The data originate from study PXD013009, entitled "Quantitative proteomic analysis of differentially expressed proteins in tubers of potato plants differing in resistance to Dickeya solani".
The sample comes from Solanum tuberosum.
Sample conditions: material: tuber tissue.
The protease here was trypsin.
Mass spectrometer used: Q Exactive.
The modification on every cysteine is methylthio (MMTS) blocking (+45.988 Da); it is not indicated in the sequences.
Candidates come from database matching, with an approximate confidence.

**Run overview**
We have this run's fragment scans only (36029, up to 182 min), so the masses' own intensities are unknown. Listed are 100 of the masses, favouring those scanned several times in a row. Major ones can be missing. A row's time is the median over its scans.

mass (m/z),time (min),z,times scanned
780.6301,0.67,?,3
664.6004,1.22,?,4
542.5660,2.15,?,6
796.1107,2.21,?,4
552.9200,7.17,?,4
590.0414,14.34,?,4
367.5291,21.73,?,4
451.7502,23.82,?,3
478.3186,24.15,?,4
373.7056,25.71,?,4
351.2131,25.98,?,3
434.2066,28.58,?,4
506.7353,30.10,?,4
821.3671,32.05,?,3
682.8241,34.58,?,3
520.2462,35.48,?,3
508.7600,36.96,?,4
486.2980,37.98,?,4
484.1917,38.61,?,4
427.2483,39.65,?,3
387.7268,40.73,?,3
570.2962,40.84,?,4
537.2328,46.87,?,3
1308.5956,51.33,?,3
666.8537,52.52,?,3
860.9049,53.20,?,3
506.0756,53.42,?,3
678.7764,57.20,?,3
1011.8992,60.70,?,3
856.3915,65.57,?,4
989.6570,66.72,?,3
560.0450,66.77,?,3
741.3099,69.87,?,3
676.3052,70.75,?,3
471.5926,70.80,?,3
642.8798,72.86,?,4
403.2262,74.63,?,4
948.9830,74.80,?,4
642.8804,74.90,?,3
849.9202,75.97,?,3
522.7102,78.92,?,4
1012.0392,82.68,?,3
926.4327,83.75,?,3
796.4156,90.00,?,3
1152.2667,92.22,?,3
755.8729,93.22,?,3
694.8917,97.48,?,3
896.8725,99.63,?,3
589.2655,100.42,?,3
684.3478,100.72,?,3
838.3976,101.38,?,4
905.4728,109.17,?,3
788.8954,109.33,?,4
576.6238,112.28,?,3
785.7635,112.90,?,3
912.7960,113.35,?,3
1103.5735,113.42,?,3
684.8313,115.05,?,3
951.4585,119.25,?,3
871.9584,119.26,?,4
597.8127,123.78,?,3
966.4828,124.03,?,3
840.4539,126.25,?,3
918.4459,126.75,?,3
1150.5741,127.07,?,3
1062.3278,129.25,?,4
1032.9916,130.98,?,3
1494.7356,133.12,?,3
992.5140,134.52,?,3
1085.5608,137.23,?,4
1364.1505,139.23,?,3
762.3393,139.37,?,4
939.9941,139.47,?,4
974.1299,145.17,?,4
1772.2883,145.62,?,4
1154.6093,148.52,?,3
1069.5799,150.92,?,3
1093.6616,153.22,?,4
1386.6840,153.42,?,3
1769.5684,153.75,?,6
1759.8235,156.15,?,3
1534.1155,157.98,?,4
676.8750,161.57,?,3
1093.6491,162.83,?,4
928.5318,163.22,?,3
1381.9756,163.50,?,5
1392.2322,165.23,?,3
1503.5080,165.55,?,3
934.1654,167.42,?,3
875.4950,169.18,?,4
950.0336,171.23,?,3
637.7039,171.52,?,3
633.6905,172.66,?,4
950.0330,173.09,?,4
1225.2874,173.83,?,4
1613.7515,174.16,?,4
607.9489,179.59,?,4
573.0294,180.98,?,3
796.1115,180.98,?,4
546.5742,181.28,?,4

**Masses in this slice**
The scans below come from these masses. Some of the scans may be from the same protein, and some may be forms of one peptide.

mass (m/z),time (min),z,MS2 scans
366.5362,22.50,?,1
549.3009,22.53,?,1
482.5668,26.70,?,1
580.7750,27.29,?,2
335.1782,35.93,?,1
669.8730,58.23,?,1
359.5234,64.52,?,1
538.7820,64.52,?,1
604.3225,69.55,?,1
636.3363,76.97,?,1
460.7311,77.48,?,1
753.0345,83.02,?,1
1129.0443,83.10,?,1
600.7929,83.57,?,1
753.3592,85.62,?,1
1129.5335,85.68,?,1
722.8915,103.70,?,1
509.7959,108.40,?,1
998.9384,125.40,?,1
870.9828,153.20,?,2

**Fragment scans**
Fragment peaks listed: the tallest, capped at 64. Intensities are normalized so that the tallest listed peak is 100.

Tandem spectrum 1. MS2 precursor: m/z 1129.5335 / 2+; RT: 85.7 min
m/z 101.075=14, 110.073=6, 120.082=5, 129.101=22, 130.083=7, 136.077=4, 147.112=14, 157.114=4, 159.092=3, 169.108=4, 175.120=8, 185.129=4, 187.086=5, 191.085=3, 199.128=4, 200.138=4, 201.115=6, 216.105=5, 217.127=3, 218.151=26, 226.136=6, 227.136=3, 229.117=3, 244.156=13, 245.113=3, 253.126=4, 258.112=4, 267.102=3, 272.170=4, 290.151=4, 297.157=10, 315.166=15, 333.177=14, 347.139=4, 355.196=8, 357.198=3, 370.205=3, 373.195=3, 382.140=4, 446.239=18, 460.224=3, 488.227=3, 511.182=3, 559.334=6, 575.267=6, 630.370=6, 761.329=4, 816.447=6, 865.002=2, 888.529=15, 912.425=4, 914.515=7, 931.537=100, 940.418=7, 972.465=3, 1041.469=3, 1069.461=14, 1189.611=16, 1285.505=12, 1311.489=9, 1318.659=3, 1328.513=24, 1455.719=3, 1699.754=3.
Rank 1: VSQMIEDHEPFEGEALLDAK (prob. 99%)
Identified fragments:
  218.15 y2
  129.10 y1-18
  1189.61 y11
  315.17 b3
  333.18 y3
  147.11 y1
  1069.46 b9
  297.16 b3-18
  940.42 b8
  630.37 y6
  559.33 y5
  110.07 immonium H
  816.45 y8
  120.08 immonium F
  200.14 y2-18
  912.43 a8
  347.14 internal-SQM
  972.47 y17^2
  1041.47 a9
  1699.75 b15
  1318.66 y12
  511.18 internal-EDHE
  1455.72 y13
  460.22 internal-SQMI

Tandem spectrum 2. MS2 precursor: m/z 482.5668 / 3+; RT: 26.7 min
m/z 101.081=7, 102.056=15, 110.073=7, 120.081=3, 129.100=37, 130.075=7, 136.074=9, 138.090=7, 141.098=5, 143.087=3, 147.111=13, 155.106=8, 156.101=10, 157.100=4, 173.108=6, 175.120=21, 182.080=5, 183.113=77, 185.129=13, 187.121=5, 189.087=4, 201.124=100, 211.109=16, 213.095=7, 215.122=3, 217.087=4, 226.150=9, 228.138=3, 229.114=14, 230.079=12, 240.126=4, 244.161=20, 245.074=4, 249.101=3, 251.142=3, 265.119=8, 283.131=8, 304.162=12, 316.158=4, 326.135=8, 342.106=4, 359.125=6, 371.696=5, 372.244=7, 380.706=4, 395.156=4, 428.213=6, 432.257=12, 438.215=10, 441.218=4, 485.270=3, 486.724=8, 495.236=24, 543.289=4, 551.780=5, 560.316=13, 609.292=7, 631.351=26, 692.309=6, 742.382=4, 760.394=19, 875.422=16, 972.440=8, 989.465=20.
Rank 1: EVDINDEAQKER (prob. 99%)
Identified fragments:
  201.12 a2
  631.35 y5
  495.24 y8^2
  175.12 y1
  989.47 y8
  760.39 y6
  875.42 y7
  211.11 b2-18
  102.06 a1
  560.32 y4
  432.26 y3
  230.08 internal-ND
  304.16 y2
  438.22 y7^2
  972.44 y8-17
  326.14 b3-18
  486.72 y8-17^2
  609.29 y10^2
  551.78 y9^2
  371.70 y6-18^2
  742.38 y6-18
  543.29 y4-17

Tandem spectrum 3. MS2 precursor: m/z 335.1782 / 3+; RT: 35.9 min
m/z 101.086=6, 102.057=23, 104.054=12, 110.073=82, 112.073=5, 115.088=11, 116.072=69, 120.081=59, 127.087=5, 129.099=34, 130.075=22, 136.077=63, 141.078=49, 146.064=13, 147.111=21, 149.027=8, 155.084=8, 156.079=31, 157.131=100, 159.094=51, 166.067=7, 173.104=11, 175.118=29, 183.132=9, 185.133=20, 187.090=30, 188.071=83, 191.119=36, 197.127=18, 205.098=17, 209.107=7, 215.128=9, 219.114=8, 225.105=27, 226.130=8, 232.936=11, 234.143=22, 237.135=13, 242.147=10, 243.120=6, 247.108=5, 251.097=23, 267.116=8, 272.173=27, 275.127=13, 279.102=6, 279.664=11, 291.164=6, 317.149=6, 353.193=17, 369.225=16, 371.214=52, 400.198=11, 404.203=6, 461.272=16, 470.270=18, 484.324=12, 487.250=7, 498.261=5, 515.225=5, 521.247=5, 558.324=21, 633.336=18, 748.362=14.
Rank 1: ALADYVHSK (prob. 98%)
Identified fragments:
  157.13 a2
  110.07 immonium H
  136.08 immonium Y
  234.14 y2
  147.11 y1
  470.27 y4
  633.34 b6
  353.19 y3-18
  748.36 y6
  400.20 internal-YVH
  515.23 internal-DYVH

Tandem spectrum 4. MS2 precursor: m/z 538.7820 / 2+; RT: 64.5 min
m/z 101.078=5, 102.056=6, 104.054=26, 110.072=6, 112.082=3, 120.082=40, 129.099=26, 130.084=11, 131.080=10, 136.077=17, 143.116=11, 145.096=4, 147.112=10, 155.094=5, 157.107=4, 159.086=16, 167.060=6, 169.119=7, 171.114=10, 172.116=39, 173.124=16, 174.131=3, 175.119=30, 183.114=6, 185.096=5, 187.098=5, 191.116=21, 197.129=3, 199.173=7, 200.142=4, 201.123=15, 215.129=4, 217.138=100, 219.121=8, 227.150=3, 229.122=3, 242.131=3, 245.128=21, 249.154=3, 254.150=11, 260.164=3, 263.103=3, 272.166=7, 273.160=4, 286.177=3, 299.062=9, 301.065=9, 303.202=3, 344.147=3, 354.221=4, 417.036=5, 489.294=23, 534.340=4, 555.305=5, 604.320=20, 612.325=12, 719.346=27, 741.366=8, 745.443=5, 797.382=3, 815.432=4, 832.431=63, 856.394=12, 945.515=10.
Rank 1: MILDDWKR (prob. 99%)
Identified fragments:
  217.14 a2
  832.43 y6
  175.12 y1
  719.35 y5
  104.05 immonium M
  489.29 y3
  604.32 y4
  945.52 y7
  157.11 y1-18
  344.15 internal-LDD

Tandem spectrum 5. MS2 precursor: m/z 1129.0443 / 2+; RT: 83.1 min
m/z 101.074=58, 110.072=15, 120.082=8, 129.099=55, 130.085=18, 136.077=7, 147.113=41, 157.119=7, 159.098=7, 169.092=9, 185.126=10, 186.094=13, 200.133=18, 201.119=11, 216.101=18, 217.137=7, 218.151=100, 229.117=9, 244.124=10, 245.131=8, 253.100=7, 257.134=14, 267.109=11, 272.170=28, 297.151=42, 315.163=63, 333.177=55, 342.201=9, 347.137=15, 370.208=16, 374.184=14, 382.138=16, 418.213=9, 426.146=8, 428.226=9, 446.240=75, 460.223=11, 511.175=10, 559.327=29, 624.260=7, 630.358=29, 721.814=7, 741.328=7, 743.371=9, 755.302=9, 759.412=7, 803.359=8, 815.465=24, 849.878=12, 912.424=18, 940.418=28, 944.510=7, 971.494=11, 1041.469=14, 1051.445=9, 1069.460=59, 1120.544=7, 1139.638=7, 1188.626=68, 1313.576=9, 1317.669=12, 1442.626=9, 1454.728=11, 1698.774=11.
Rank 1: VSQMIEDHEPFEGQALLDAK (prob. 99%)
Identified fragments:
  218.15 y2
  1188.63 y11
  315.16 b3
  1069.46 b9
  333.18 y3
  297.15 b3-18
  147.11 y1
  940.42 b8
  815.47 y8
  912.42 a8
  130.09 y1-17
  370.21 internal-GQAL
  382.14 internal-EDH
  347.14 internal-SQM
  110.07 immonium H
  1041.47 a9
  849.88 b15^2
  1317.67 y12
  1454.73 y13
  460.22 internal-SQMI
  267.11 internal-HE
  511.18 internal-EDHE
  229.12 internal-LD
  1442.63 b12
  1313.58 b11
  342.20 internal-LLD
  1051.45 b9-18
  120.08 immonium F
  803.36 b7
  245.13 internal-MI
  944.51 y9
  217.14 internal-MI-28
  721.81 b12^2
  1120.54 precursor-17^2
  741.33 b13-18^2

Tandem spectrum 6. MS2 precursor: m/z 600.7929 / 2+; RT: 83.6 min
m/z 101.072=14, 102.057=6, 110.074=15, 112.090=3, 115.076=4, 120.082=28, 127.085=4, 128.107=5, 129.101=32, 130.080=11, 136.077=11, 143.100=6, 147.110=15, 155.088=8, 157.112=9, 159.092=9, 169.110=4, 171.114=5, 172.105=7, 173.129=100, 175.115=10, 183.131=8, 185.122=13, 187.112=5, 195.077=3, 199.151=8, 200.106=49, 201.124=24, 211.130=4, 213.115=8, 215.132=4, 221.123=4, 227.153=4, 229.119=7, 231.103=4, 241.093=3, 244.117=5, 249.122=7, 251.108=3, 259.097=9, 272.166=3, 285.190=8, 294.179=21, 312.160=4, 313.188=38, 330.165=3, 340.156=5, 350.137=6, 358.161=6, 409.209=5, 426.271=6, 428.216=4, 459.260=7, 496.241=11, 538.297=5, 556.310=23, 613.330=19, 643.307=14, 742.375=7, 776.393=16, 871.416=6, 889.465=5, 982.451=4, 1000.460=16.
Rank 1: TVEEVFSDFK (prob. 99%)
Identified fragments:
  173.13 a2
  129.10 y1-18
  120.08 immonium F
  201.12 b2
  294.18 y2
  1000.46 y8
  147.11 y1
  643.31 y5
  496.24 y4
  742.38 y6
  871.42 y7
  358.16 internal-VEE
  409.21 y3
  982.45 y8-18
  312.16 b3-18
  330.17 b3

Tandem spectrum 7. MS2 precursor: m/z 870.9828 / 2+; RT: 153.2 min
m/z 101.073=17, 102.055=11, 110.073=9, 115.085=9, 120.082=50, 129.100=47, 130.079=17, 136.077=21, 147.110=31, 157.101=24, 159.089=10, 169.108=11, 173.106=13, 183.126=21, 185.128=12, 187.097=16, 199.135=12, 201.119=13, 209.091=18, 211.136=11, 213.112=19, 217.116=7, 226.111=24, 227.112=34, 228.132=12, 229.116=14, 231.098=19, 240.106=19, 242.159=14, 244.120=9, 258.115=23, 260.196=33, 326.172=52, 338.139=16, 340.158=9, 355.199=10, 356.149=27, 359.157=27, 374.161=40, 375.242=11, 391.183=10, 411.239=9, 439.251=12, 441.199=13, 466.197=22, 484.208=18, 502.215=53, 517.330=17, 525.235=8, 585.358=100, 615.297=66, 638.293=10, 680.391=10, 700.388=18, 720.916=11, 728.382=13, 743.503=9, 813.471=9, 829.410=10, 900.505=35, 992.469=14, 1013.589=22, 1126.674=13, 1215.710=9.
Rank 1: (ac)-TTEQLLLSIDPLDLK (prob. 99%)
Identified fragments:
  585.36 y5
  615.30 b5
  502.22 b4
  326.17 internal-IDP
  900.51 y8
  260.20 y2
  147.11 y1
  359.16 internal-TEQ
  356.15 b3-18
  1013.59 y9
  700.39 y6
  484.21 b4-18
  1126.67 y10
  441.20 internal-DPLD
  728.38 b6
  102.06 immonium E
  813.47 y7
  217.12 a2

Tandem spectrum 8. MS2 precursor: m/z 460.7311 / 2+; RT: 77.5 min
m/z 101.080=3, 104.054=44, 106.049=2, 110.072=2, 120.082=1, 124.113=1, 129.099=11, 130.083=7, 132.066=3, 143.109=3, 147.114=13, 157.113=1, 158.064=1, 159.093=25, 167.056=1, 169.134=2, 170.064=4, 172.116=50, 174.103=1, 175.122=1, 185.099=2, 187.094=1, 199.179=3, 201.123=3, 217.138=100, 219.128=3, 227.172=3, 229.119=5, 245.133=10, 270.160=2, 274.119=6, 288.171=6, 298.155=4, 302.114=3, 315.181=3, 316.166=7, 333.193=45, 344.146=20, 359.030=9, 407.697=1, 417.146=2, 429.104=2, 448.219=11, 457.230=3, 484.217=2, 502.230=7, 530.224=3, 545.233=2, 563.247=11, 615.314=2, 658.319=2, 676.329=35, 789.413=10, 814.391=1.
Compared with scan 4, this peptide measures about 156.10 Da lighter. Shifted by that mass: that scan's y3 to 333.19 (y2 here), y4 to 448.22 (y3 here), y5 to 563.25 (y4 here), y6 to 676.33 (y5 here), y7 to 789.41 (y6 here).
Rank 1: MILDDWK (prob. 99%)
Identified fragments:
  217.14 a2
  333.19 y2
  104.05 immonium M
  676.33 y5
  159.09 immonium W
  344.15 internal-LDD
  147.11 y1
  448.22 y3
  563.25 y4
  245.13 b2
  789.41 y6
  316.17 y2-17
  274.12 internal-DW-28
  229.12 internal-LD
  530.22 internal-LDDW
  201.12 internal-LD-28
  315.18 y2-18
  457.23 internal-ILDD
  302.11 internal-DW
  658.32 y5-18
  545.23 y4-18

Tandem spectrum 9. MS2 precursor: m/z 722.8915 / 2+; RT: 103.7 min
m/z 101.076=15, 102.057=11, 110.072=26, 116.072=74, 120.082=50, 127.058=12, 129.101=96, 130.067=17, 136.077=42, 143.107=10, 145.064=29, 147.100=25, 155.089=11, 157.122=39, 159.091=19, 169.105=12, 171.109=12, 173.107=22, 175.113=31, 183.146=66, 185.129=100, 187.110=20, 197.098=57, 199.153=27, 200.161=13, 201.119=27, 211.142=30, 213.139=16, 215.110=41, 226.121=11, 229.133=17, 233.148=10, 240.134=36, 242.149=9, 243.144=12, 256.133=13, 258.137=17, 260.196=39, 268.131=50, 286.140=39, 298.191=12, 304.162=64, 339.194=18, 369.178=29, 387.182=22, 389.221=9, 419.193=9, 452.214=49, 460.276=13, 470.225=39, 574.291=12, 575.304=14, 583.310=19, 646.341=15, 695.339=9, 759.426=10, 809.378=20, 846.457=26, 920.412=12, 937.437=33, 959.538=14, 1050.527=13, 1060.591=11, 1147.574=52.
Rank 1: LALPIQNYLDER (prob. 99%)
Identified fragments:
  185.13 b2
  304.16 y2
  1147.57 y9
  136.08 immonium Y
  937.44 y7
  809.38 y6
  1050.53 y8
  574.29 y9^2
  920.41 y7-17
  102.06 immonium E
  419.19 y3
  695.34 y5

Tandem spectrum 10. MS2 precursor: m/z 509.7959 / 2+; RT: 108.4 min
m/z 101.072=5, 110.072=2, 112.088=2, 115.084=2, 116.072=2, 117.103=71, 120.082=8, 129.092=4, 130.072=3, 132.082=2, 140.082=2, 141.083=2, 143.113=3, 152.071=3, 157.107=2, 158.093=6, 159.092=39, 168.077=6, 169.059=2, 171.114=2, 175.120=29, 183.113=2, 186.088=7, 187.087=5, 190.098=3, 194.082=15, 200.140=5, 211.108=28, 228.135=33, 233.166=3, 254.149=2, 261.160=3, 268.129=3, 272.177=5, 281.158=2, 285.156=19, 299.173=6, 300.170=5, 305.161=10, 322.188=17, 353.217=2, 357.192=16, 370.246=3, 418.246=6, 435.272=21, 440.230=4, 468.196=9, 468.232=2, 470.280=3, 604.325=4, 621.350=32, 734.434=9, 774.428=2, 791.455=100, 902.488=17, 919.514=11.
Rank 1: VQGLWLFR (prob. 99%)
Identified fragments:
  791.46 y6
  159.09 immonium W
  228.14 b2
  621.35 y4
  175.12 y1
  211.11 b2-17
  435.27 y3
  285.16 b3
  322.19 y2
  902.49 y7-17
  357.19 internal-GLW
  919.51 y7
  305.16 y2-17
  734.43 y5
  120.08 immonium F
  186.09 internal-QG
  158.09 y1-17
  418.25 y3-17
  299.17 internal-QGL
  200.14 a2
  101.07 immonium Q
  300.17 internal-LW
  272.18 internal-LW-28
  604.33 y4-17
  470.28 internal-GLWL
  233.17 internal-LF-28
  268.13 b3-17
  261.16 internal-LF
  112.09 immonium R-17
  774.43 y6-17
  171.11 internal-GL

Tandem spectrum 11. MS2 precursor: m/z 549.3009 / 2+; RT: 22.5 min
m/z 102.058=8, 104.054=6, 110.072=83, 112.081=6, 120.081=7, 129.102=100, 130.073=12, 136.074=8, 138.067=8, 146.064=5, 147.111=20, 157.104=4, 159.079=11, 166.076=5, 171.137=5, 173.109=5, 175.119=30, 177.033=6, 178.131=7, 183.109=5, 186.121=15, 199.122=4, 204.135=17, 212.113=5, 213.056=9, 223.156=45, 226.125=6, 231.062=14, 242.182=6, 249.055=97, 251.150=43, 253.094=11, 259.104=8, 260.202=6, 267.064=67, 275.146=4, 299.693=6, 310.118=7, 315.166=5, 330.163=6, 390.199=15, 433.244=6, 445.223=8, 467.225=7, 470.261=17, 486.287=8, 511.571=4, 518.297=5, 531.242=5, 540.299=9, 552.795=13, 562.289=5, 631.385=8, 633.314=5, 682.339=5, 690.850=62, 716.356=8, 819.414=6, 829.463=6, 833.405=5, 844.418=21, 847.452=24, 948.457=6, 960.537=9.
Rank 1: HLTDLKGEGK (prob. 99%)
Identified fragments:
  129.10 y1-18
  110.07 immonium H
  223.16 a2
  251.15 b2
  847.45 y8
  147.11 y1
  204.14 y2
  390.20 y4
  960.54 y9
  540.30 precursor-18^2
  631.39 y6
  467.23 b4
  330.16 internal-LTD
  518.30 y5
  315.17 y3-18

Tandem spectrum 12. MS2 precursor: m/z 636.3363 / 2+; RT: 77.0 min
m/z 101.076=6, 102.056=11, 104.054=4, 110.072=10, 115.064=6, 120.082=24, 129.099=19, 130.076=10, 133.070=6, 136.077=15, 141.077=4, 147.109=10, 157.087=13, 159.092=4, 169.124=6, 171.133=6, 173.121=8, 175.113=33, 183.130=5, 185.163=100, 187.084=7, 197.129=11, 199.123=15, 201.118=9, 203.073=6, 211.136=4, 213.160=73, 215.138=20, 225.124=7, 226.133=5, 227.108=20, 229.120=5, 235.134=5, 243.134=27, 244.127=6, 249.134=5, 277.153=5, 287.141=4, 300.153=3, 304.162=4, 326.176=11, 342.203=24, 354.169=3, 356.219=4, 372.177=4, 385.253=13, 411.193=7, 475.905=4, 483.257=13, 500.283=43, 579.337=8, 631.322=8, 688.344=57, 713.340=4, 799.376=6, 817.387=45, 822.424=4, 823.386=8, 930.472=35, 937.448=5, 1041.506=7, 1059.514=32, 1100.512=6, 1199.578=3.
Rank 1: VLELEGMPVER (prob. 99%)
Identified fragments:
  185.16 a2
  213.16 b2
  688.34 y6
  817.39 y7
  500.28 y4
  930.47 y8
  1059.51 y9
  243.13 internal-LE
  342.20 b3
  215.14 internal-LE-28
  483.26 y4-17
  197.13 internal-PV
  102.06 immonium E
  631.32 y5
  225.12 internal-LE-18
  1041.51 y9-18
  799.38 y7-18
  229.12 internal-VE
  356.22 internal-LEL
  304.16 y2
  372.18 internal-ELE
  104.05 immonium M
  354.17 internal-ELE-18
  300.15 internal-LEG

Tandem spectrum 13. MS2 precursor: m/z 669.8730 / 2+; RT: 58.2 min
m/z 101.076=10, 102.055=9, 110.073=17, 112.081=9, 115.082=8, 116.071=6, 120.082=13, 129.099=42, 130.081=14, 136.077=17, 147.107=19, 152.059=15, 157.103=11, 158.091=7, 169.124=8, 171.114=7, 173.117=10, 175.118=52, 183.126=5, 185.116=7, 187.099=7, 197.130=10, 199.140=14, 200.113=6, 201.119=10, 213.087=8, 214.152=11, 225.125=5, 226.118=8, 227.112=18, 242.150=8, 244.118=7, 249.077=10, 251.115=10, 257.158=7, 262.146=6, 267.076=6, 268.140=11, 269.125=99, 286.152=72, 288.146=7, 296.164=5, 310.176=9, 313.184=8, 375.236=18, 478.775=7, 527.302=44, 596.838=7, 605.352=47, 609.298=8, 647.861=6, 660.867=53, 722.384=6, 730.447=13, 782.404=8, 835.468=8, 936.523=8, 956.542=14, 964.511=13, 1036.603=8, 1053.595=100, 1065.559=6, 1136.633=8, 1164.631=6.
Rank 1: ERPPELLETVR (prob. 99%)
Identified fragments:
  1053.60 y9
  269.13 b2-17
  286.15 b2
  660.87 precursor-18^2
  175.12 y1
  605.35 y10^2
  527.30 y9^2
  375.24 y3
  956.54 y8
  964.51 b8
  730.45 y6
  268.14 b2-18
  102.06 a1
  609.30 b5
  1136.63 a10
  835.47 b7
  936.52 a8
  158.09 y1-17
  478.78 y8^2
  596.84 y10-17^2
  1164.63 b10
  1065.56 b9
  722.38 b6

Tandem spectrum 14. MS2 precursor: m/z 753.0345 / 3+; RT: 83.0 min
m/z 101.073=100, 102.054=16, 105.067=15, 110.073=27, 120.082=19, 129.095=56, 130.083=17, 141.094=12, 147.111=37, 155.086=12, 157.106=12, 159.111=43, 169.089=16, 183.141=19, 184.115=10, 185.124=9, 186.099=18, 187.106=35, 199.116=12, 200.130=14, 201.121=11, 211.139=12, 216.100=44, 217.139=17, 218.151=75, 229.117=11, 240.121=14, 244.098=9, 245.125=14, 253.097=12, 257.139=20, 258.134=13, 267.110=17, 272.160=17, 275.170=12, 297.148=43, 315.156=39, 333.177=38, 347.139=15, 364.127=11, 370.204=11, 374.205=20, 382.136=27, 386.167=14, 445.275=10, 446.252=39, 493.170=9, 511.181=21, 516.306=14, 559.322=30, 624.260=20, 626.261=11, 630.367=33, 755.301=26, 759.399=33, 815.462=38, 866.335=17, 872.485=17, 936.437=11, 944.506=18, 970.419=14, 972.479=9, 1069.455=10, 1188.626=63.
Same neutral mass as scan 5, in a different charge state and at about the same time. The peaks in common include scan 5's b9, y1, y2, y3, y8, y9 and y11.
Rank 1: VSQMIEDHEPFEGQALLDAK (prob. 90%)
Identified fragments:
  218.15 y2
  1188.63 y11
  159.11 a2
  333.18 y3
  815.46 y8
  147.11 y1
  187.11 b2
  382.14 internal-EDH
  110.07 immonium H
  511.18 internal-EDHE
  120.08 immonium F
  944.51 y9
  102.05 immonium E
  347.14 internal-SQM
  386.17 internal-EGQA
  201.12 y2-17
  364.13 internal-EDH-18
  1069.46 b9

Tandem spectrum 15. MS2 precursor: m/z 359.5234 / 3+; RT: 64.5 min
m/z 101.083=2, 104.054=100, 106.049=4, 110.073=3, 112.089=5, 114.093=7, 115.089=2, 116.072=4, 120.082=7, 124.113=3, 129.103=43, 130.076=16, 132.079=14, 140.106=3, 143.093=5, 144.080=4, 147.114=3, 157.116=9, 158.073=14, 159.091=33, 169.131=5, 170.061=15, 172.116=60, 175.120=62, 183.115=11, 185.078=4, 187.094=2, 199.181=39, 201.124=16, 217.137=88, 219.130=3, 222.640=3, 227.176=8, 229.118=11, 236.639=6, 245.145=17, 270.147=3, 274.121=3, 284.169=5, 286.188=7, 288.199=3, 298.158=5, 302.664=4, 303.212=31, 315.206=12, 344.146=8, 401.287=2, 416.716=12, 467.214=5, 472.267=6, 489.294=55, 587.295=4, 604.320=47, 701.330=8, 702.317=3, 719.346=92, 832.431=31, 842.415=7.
The same neutral mass as scan 4, in a different charge state and at about the same time. Shared peaks include that scan's y1, y3, y4, y5 and y6.
Rank 1: MILDDWKR (prob. 99%)
Identified fragments:
  104.05 immonium M
  719.35 y5
  217.14 a2
  175.12 y1
  489.29 y3
  604.32 y4
  199.18 internal-IL-28
  159.09 immonium W
  303.21 y2
  832.43 y6
  201.12 internal-LD-28
  416.72 y6^2
  229.12 internal-LD
  344.15 internal-LDD
  701.33 y5-18
  227.18 internal-IL
  286.19 y2-17
  236.64 y3-17^2
  472.27 y3-17
  587.30 y4-17
  302.66 y4^2
  702.32 y5-17

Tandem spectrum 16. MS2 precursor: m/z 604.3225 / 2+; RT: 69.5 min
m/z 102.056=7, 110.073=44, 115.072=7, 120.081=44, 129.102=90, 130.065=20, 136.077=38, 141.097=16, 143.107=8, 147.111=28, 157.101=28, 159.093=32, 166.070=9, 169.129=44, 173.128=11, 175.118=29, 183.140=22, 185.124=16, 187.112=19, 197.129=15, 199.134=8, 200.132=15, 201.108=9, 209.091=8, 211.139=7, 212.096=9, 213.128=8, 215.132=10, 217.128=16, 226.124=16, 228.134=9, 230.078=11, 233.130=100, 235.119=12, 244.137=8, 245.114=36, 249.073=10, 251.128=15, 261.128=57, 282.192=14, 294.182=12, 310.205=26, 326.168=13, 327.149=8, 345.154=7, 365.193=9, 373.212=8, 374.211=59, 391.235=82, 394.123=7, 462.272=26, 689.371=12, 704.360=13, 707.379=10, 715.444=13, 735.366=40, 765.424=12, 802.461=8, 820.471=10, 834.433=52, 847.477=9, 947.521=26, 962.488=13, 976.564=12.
Rank 1: M(ox)LIVGSEAPFK (prob. 99%)
Identified fragments:
  233.13 a2
  129.10 y1-18
  391.24 y3
  374.21 b3
  261.13 b2
  834.43 y8
  120.08 immonium F
  735.37 y7
  147.11 y1
  947.52 y9
  462.27 y4
  197.13 b2-64
  294.18 y2
  102.06 immonium E

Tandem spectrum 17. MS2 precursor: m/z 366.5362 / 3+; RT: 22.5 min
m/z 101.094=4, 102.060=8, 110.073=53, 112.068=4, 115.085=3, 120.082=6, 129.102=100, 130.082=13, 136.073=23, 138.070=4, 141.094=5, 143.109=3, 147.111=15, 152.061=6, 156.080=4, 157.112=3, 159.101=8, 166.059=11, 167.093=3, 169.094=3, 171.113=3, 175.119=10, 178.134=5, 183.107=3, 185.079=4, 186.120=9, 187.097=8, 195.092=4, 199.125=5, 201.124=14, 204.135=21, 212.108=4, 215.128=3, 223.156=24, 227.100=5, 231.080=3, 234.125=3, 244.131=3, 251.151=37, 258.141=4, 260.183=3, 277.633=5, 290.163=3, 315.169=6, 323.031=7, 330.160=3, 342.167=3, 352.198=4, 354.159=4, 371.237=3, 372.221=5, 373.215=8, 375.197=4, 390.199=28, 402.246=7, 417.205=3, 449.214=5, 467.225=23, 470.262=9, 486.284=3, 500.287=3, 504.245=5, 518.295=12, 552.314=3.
The same neutral mass as scan 11, at another charge and at about the same time. The peaks in common include that scan's b2, b4, y1, y2, y4 and y5.
Rank 1: HLTDLKGEGK (prob. 99%)
Identified fragments:
  129.10 y1-18
  110.07 immonium H
  251.15 b2
  390.20 y4
  223.16 a2
  467.23 b4
  204.14 y2
  147.11 y1
  518.30 y5
  315.17 y3-18
  449.21 b4-18
  352.20 b3
  500.29 y5-18
  167.09 y3^2

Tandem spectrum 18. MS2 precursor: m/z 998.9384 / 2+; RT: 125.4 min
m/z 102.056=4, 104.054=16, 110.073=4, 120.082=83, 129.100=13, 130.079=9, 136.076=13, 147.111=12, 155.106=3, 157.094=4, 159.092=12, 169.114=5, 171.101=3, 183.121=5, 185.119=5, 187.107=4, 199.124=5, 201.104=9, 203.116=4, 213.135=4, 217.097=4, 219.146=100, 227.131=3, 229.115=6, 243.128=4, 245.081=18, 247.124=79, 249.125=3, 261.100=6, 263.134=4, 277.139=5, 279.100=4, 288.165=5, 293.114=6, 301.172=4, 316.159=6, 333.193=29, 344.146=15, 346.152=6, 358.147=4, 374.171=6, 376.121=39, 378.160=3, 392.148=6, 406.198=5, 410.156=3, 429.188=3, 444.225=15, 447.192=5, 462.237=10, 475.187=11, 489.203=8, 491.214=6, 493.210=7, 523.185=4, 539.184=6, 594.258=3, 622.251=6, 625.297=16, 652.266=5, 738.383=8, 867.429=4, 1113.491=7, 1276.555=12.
Rank 1: FVMDEVYDMELYEWK (prob. 99%)
Identified fragments:
  219.15 a2
  120.08 immonium F
  333.19 y2
  625.30 y4
  104.05 immonium M
  444.23 y3-18
  344.15 internal-DEV
  136.08 immonium Y
  147.11 y1
  159.09 immonium W
  1276.56 y9
  475.19 internal-VMDE
  462.24 y3
  738.38 y5
  489.20 internal-DMEL
  493.21 b4
  1113.49 y8
  491.21 y7-17^2
  539.18 internal-YDME
  293.11 internal-YE
  622.25 b5
  406.20 internal-ELY
  867.43 y6
  102.06 immonium E
  594.26 a5

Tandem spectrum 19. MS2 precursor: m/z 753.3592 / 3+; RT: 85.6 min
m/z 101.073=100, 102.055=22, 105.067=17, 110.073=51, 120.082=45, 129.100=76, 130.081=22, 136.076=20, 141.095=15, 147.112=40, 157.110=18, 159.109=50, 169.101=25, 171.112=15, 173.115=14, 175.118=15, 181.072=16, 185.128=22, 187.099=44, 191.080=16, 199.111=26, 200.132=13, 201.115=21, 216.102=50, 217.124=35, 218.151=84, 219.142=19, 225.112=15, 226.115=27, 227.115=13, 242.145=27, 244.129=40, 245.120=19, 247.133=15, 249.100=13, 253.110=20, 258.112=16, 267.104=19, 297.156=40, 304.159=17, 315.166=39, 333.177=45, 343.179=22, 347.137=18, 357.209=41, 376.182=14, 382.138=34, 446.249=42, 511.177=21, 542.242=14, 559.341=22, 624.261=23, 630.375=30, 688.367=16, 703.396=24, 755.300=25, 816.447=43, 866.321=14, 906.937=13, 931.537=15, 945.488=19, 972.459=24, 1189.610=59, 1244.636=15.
Same neutral mass as scan 1, in a different charge state and at about the same time. Recurring here: scan 1's b3, y1, y2, y3, y5, y8, y11 and y17^2.
Rank 1: VSQMIEDHEPFEGEALLDAK (prob. 99%)
Identified fragments:
  218.15 y2
  1189.61 y11
  110.07 immonium H
  333.18 y3
  120.08 immonium F
  816.45 y8
  297.16 b3-18
  147.11 y1
  315.17 b3
  382.14 internal-EDH
  972.46 y17^2
  102.06 immonium E
  559.34 y5
  511.18 internal-EDHE
  945.49 y9
  347.14 internal-SQM
  906.94 y16^2

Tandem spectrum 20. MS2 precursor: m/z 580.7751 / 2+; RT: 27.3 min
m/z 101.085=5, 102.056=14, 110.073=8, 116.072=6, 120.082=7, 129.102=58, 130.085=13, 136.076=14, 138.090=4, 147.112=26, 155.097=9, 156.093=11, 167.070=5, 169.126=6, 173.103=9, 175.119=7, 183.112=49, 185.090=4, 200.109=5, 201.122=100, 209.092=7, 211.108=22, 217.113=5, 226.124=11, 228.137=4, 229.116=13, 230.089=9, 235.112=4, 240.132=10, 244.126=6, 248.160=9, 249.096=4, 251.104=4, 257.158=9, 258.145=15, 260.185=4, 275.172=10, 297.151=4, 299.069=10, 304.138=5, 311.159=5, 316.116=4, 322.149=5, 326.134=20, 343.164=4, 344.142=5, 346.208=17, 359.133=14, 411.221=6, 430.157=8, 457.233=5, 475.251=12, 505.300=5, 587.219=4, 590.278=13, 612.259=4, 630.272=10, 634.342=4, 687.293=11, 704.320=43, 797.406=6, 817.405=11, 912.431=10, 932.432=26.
Against scan 2, this peptide measures about 285.14 Da lighter. Moved by the same mass: scan 2's y3 to 147.11 (y1 here), y4 to 275.17 (y2 here), y5 to 346.21 (y3 here), y6 to 475.25 (y4 here), y7 to 590.28 (y5 here).
Rank 1: EVDINDEAQK (prob. 99%)
Identified fragments:
  201.12 a2
  129.10 y1-18
  704.32 y6
  932.43 y8
  147.11 y1
  211.11 b2-18
  326.13 b3-18
  346.21 y3
  258.15 y2-17
  102.06 a1
  130.09 y1-17
  590.28 y5
  229.12 b2
  475.25 y4
  687.29 y6-17
  817.41 y7
  275.17 y2
  430.16 internal-NDEA
  344.14 b3
  457.23 b4
  316.12 internal-DEA
  343.16 internal-DIN
Apparently also in the isolation window: DKAEEGPVDYEKETK, charge 3, m/z 579.94; its peaks: y2 248.16, y4 505.30, b6 630.27, y5 634.34, y6 797.41, y7 912.43

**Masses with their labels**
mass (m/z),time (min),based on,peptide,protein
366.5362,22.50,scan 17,HLTDLKGEGK,Aldo-keto reductase (M1ABN2)
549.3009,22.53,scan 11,HLTDLKGEGK,Aldo-keto reductase (M1ABN2)
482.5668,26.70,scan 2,EVDINDEAQKER,Elongation factor 1-gamma (A0ABQ7UGU3)
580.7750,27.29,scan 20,EVDINDEAQK,Elongation factor 1-gamma (A0ABQ7UGU3)
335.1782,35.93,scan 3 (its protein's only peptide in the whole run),ALADYVHSK,Alpha-galactosidase (M0ZV96) (rests on one peptide)
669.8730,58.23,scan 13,ERPPELLETVR,Aldo-keto reductase (M1ABN2)
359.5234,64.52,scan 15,MILDDWKR,Elongation factor 1-gamma (A0ABQ7UGU3)
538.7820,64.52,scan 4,MILDDWKR,Elongation factor 1-gamma (A0ABQ7UGU3)
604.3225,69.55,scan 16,M(ox)LIVGSEAPFK,Elongation factor 1-gamma (A0ABQ7UGU3)
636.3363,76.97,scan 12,VLELEGMPVER,"Carbamoyl phosphate synthase arginine-specific large chain, chloroplastic (M1AC15)"
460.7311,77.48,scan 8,MILDDWK,Elongation factor 1-gamma (A0ABQ7UGU3)
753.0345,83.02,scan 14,VSQMIEDHEPFEGQALLDAK,Elongation factor 1-gamma (A0ABQ7UGU3)
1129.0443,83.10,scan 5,VSQMIEDHEPFEGQALLDAK,Elongation factor 1-gamma (A0ABQ7UGU3)
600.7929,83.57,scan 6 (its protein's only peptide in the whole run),TVEEVFSDFK,fin1 (rests on one peptide)
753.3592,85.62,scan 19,VSQMIEDHEPFEGEALLDAK,Elongation factor 1-gamma (A0ABQ7UGU3) (or a close relative)
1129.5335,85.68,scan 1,VSQMIEDHEPFEGEALLDAK,Elongation factor 1-gamma (A0ABQ7UGU3) (or a close relative)
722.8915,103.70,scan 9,LALPIQNYLDER,"Carbamoyl phosphate synthase arginine-specific large chain, chloroplastic (M1AC15)"
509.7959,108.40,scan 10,VQGLWLFR,Elongation factor 1-gamma (A0ABQ7UGU3)
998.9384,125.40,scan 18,FVMDEVYDMELYEWK,Elongation factor 1-gamma (A0ABQ7UGU3)
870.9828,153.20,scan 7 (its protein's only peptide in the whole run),(ac)-TTEQLLLSIDPLDLK,Vesicle-associated membrane protein (M1BY72) (rests on one peptide)

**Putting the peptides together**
- Scans 1, 2, 4, 5, 8, 10, 14, 15, 16, 18, 19 and 20: 9 peptides of Elongation factor 1-gamma (KY290_027440, A0ABQ7UGU3). These scans cover residues 265-272, 339-357 and 364-410 of its 413 residues. 1 of the peptides could also come from a close relative.
- Scans 9 and 12: 2 peptides of Carbamoyl phosphate synthase arginine-specific large chain, chloroplastic (LOC102581397, M1AC15). These scans cover residues 741-752 and 1086-1096 of its 1199 residues.
- Scans 11, 13 and 17: 2 peptides of Aldo-keto reductase (LOC102580291, M1ABN2). These scans cover residues 130-140 and 194-203 of its 396 residues.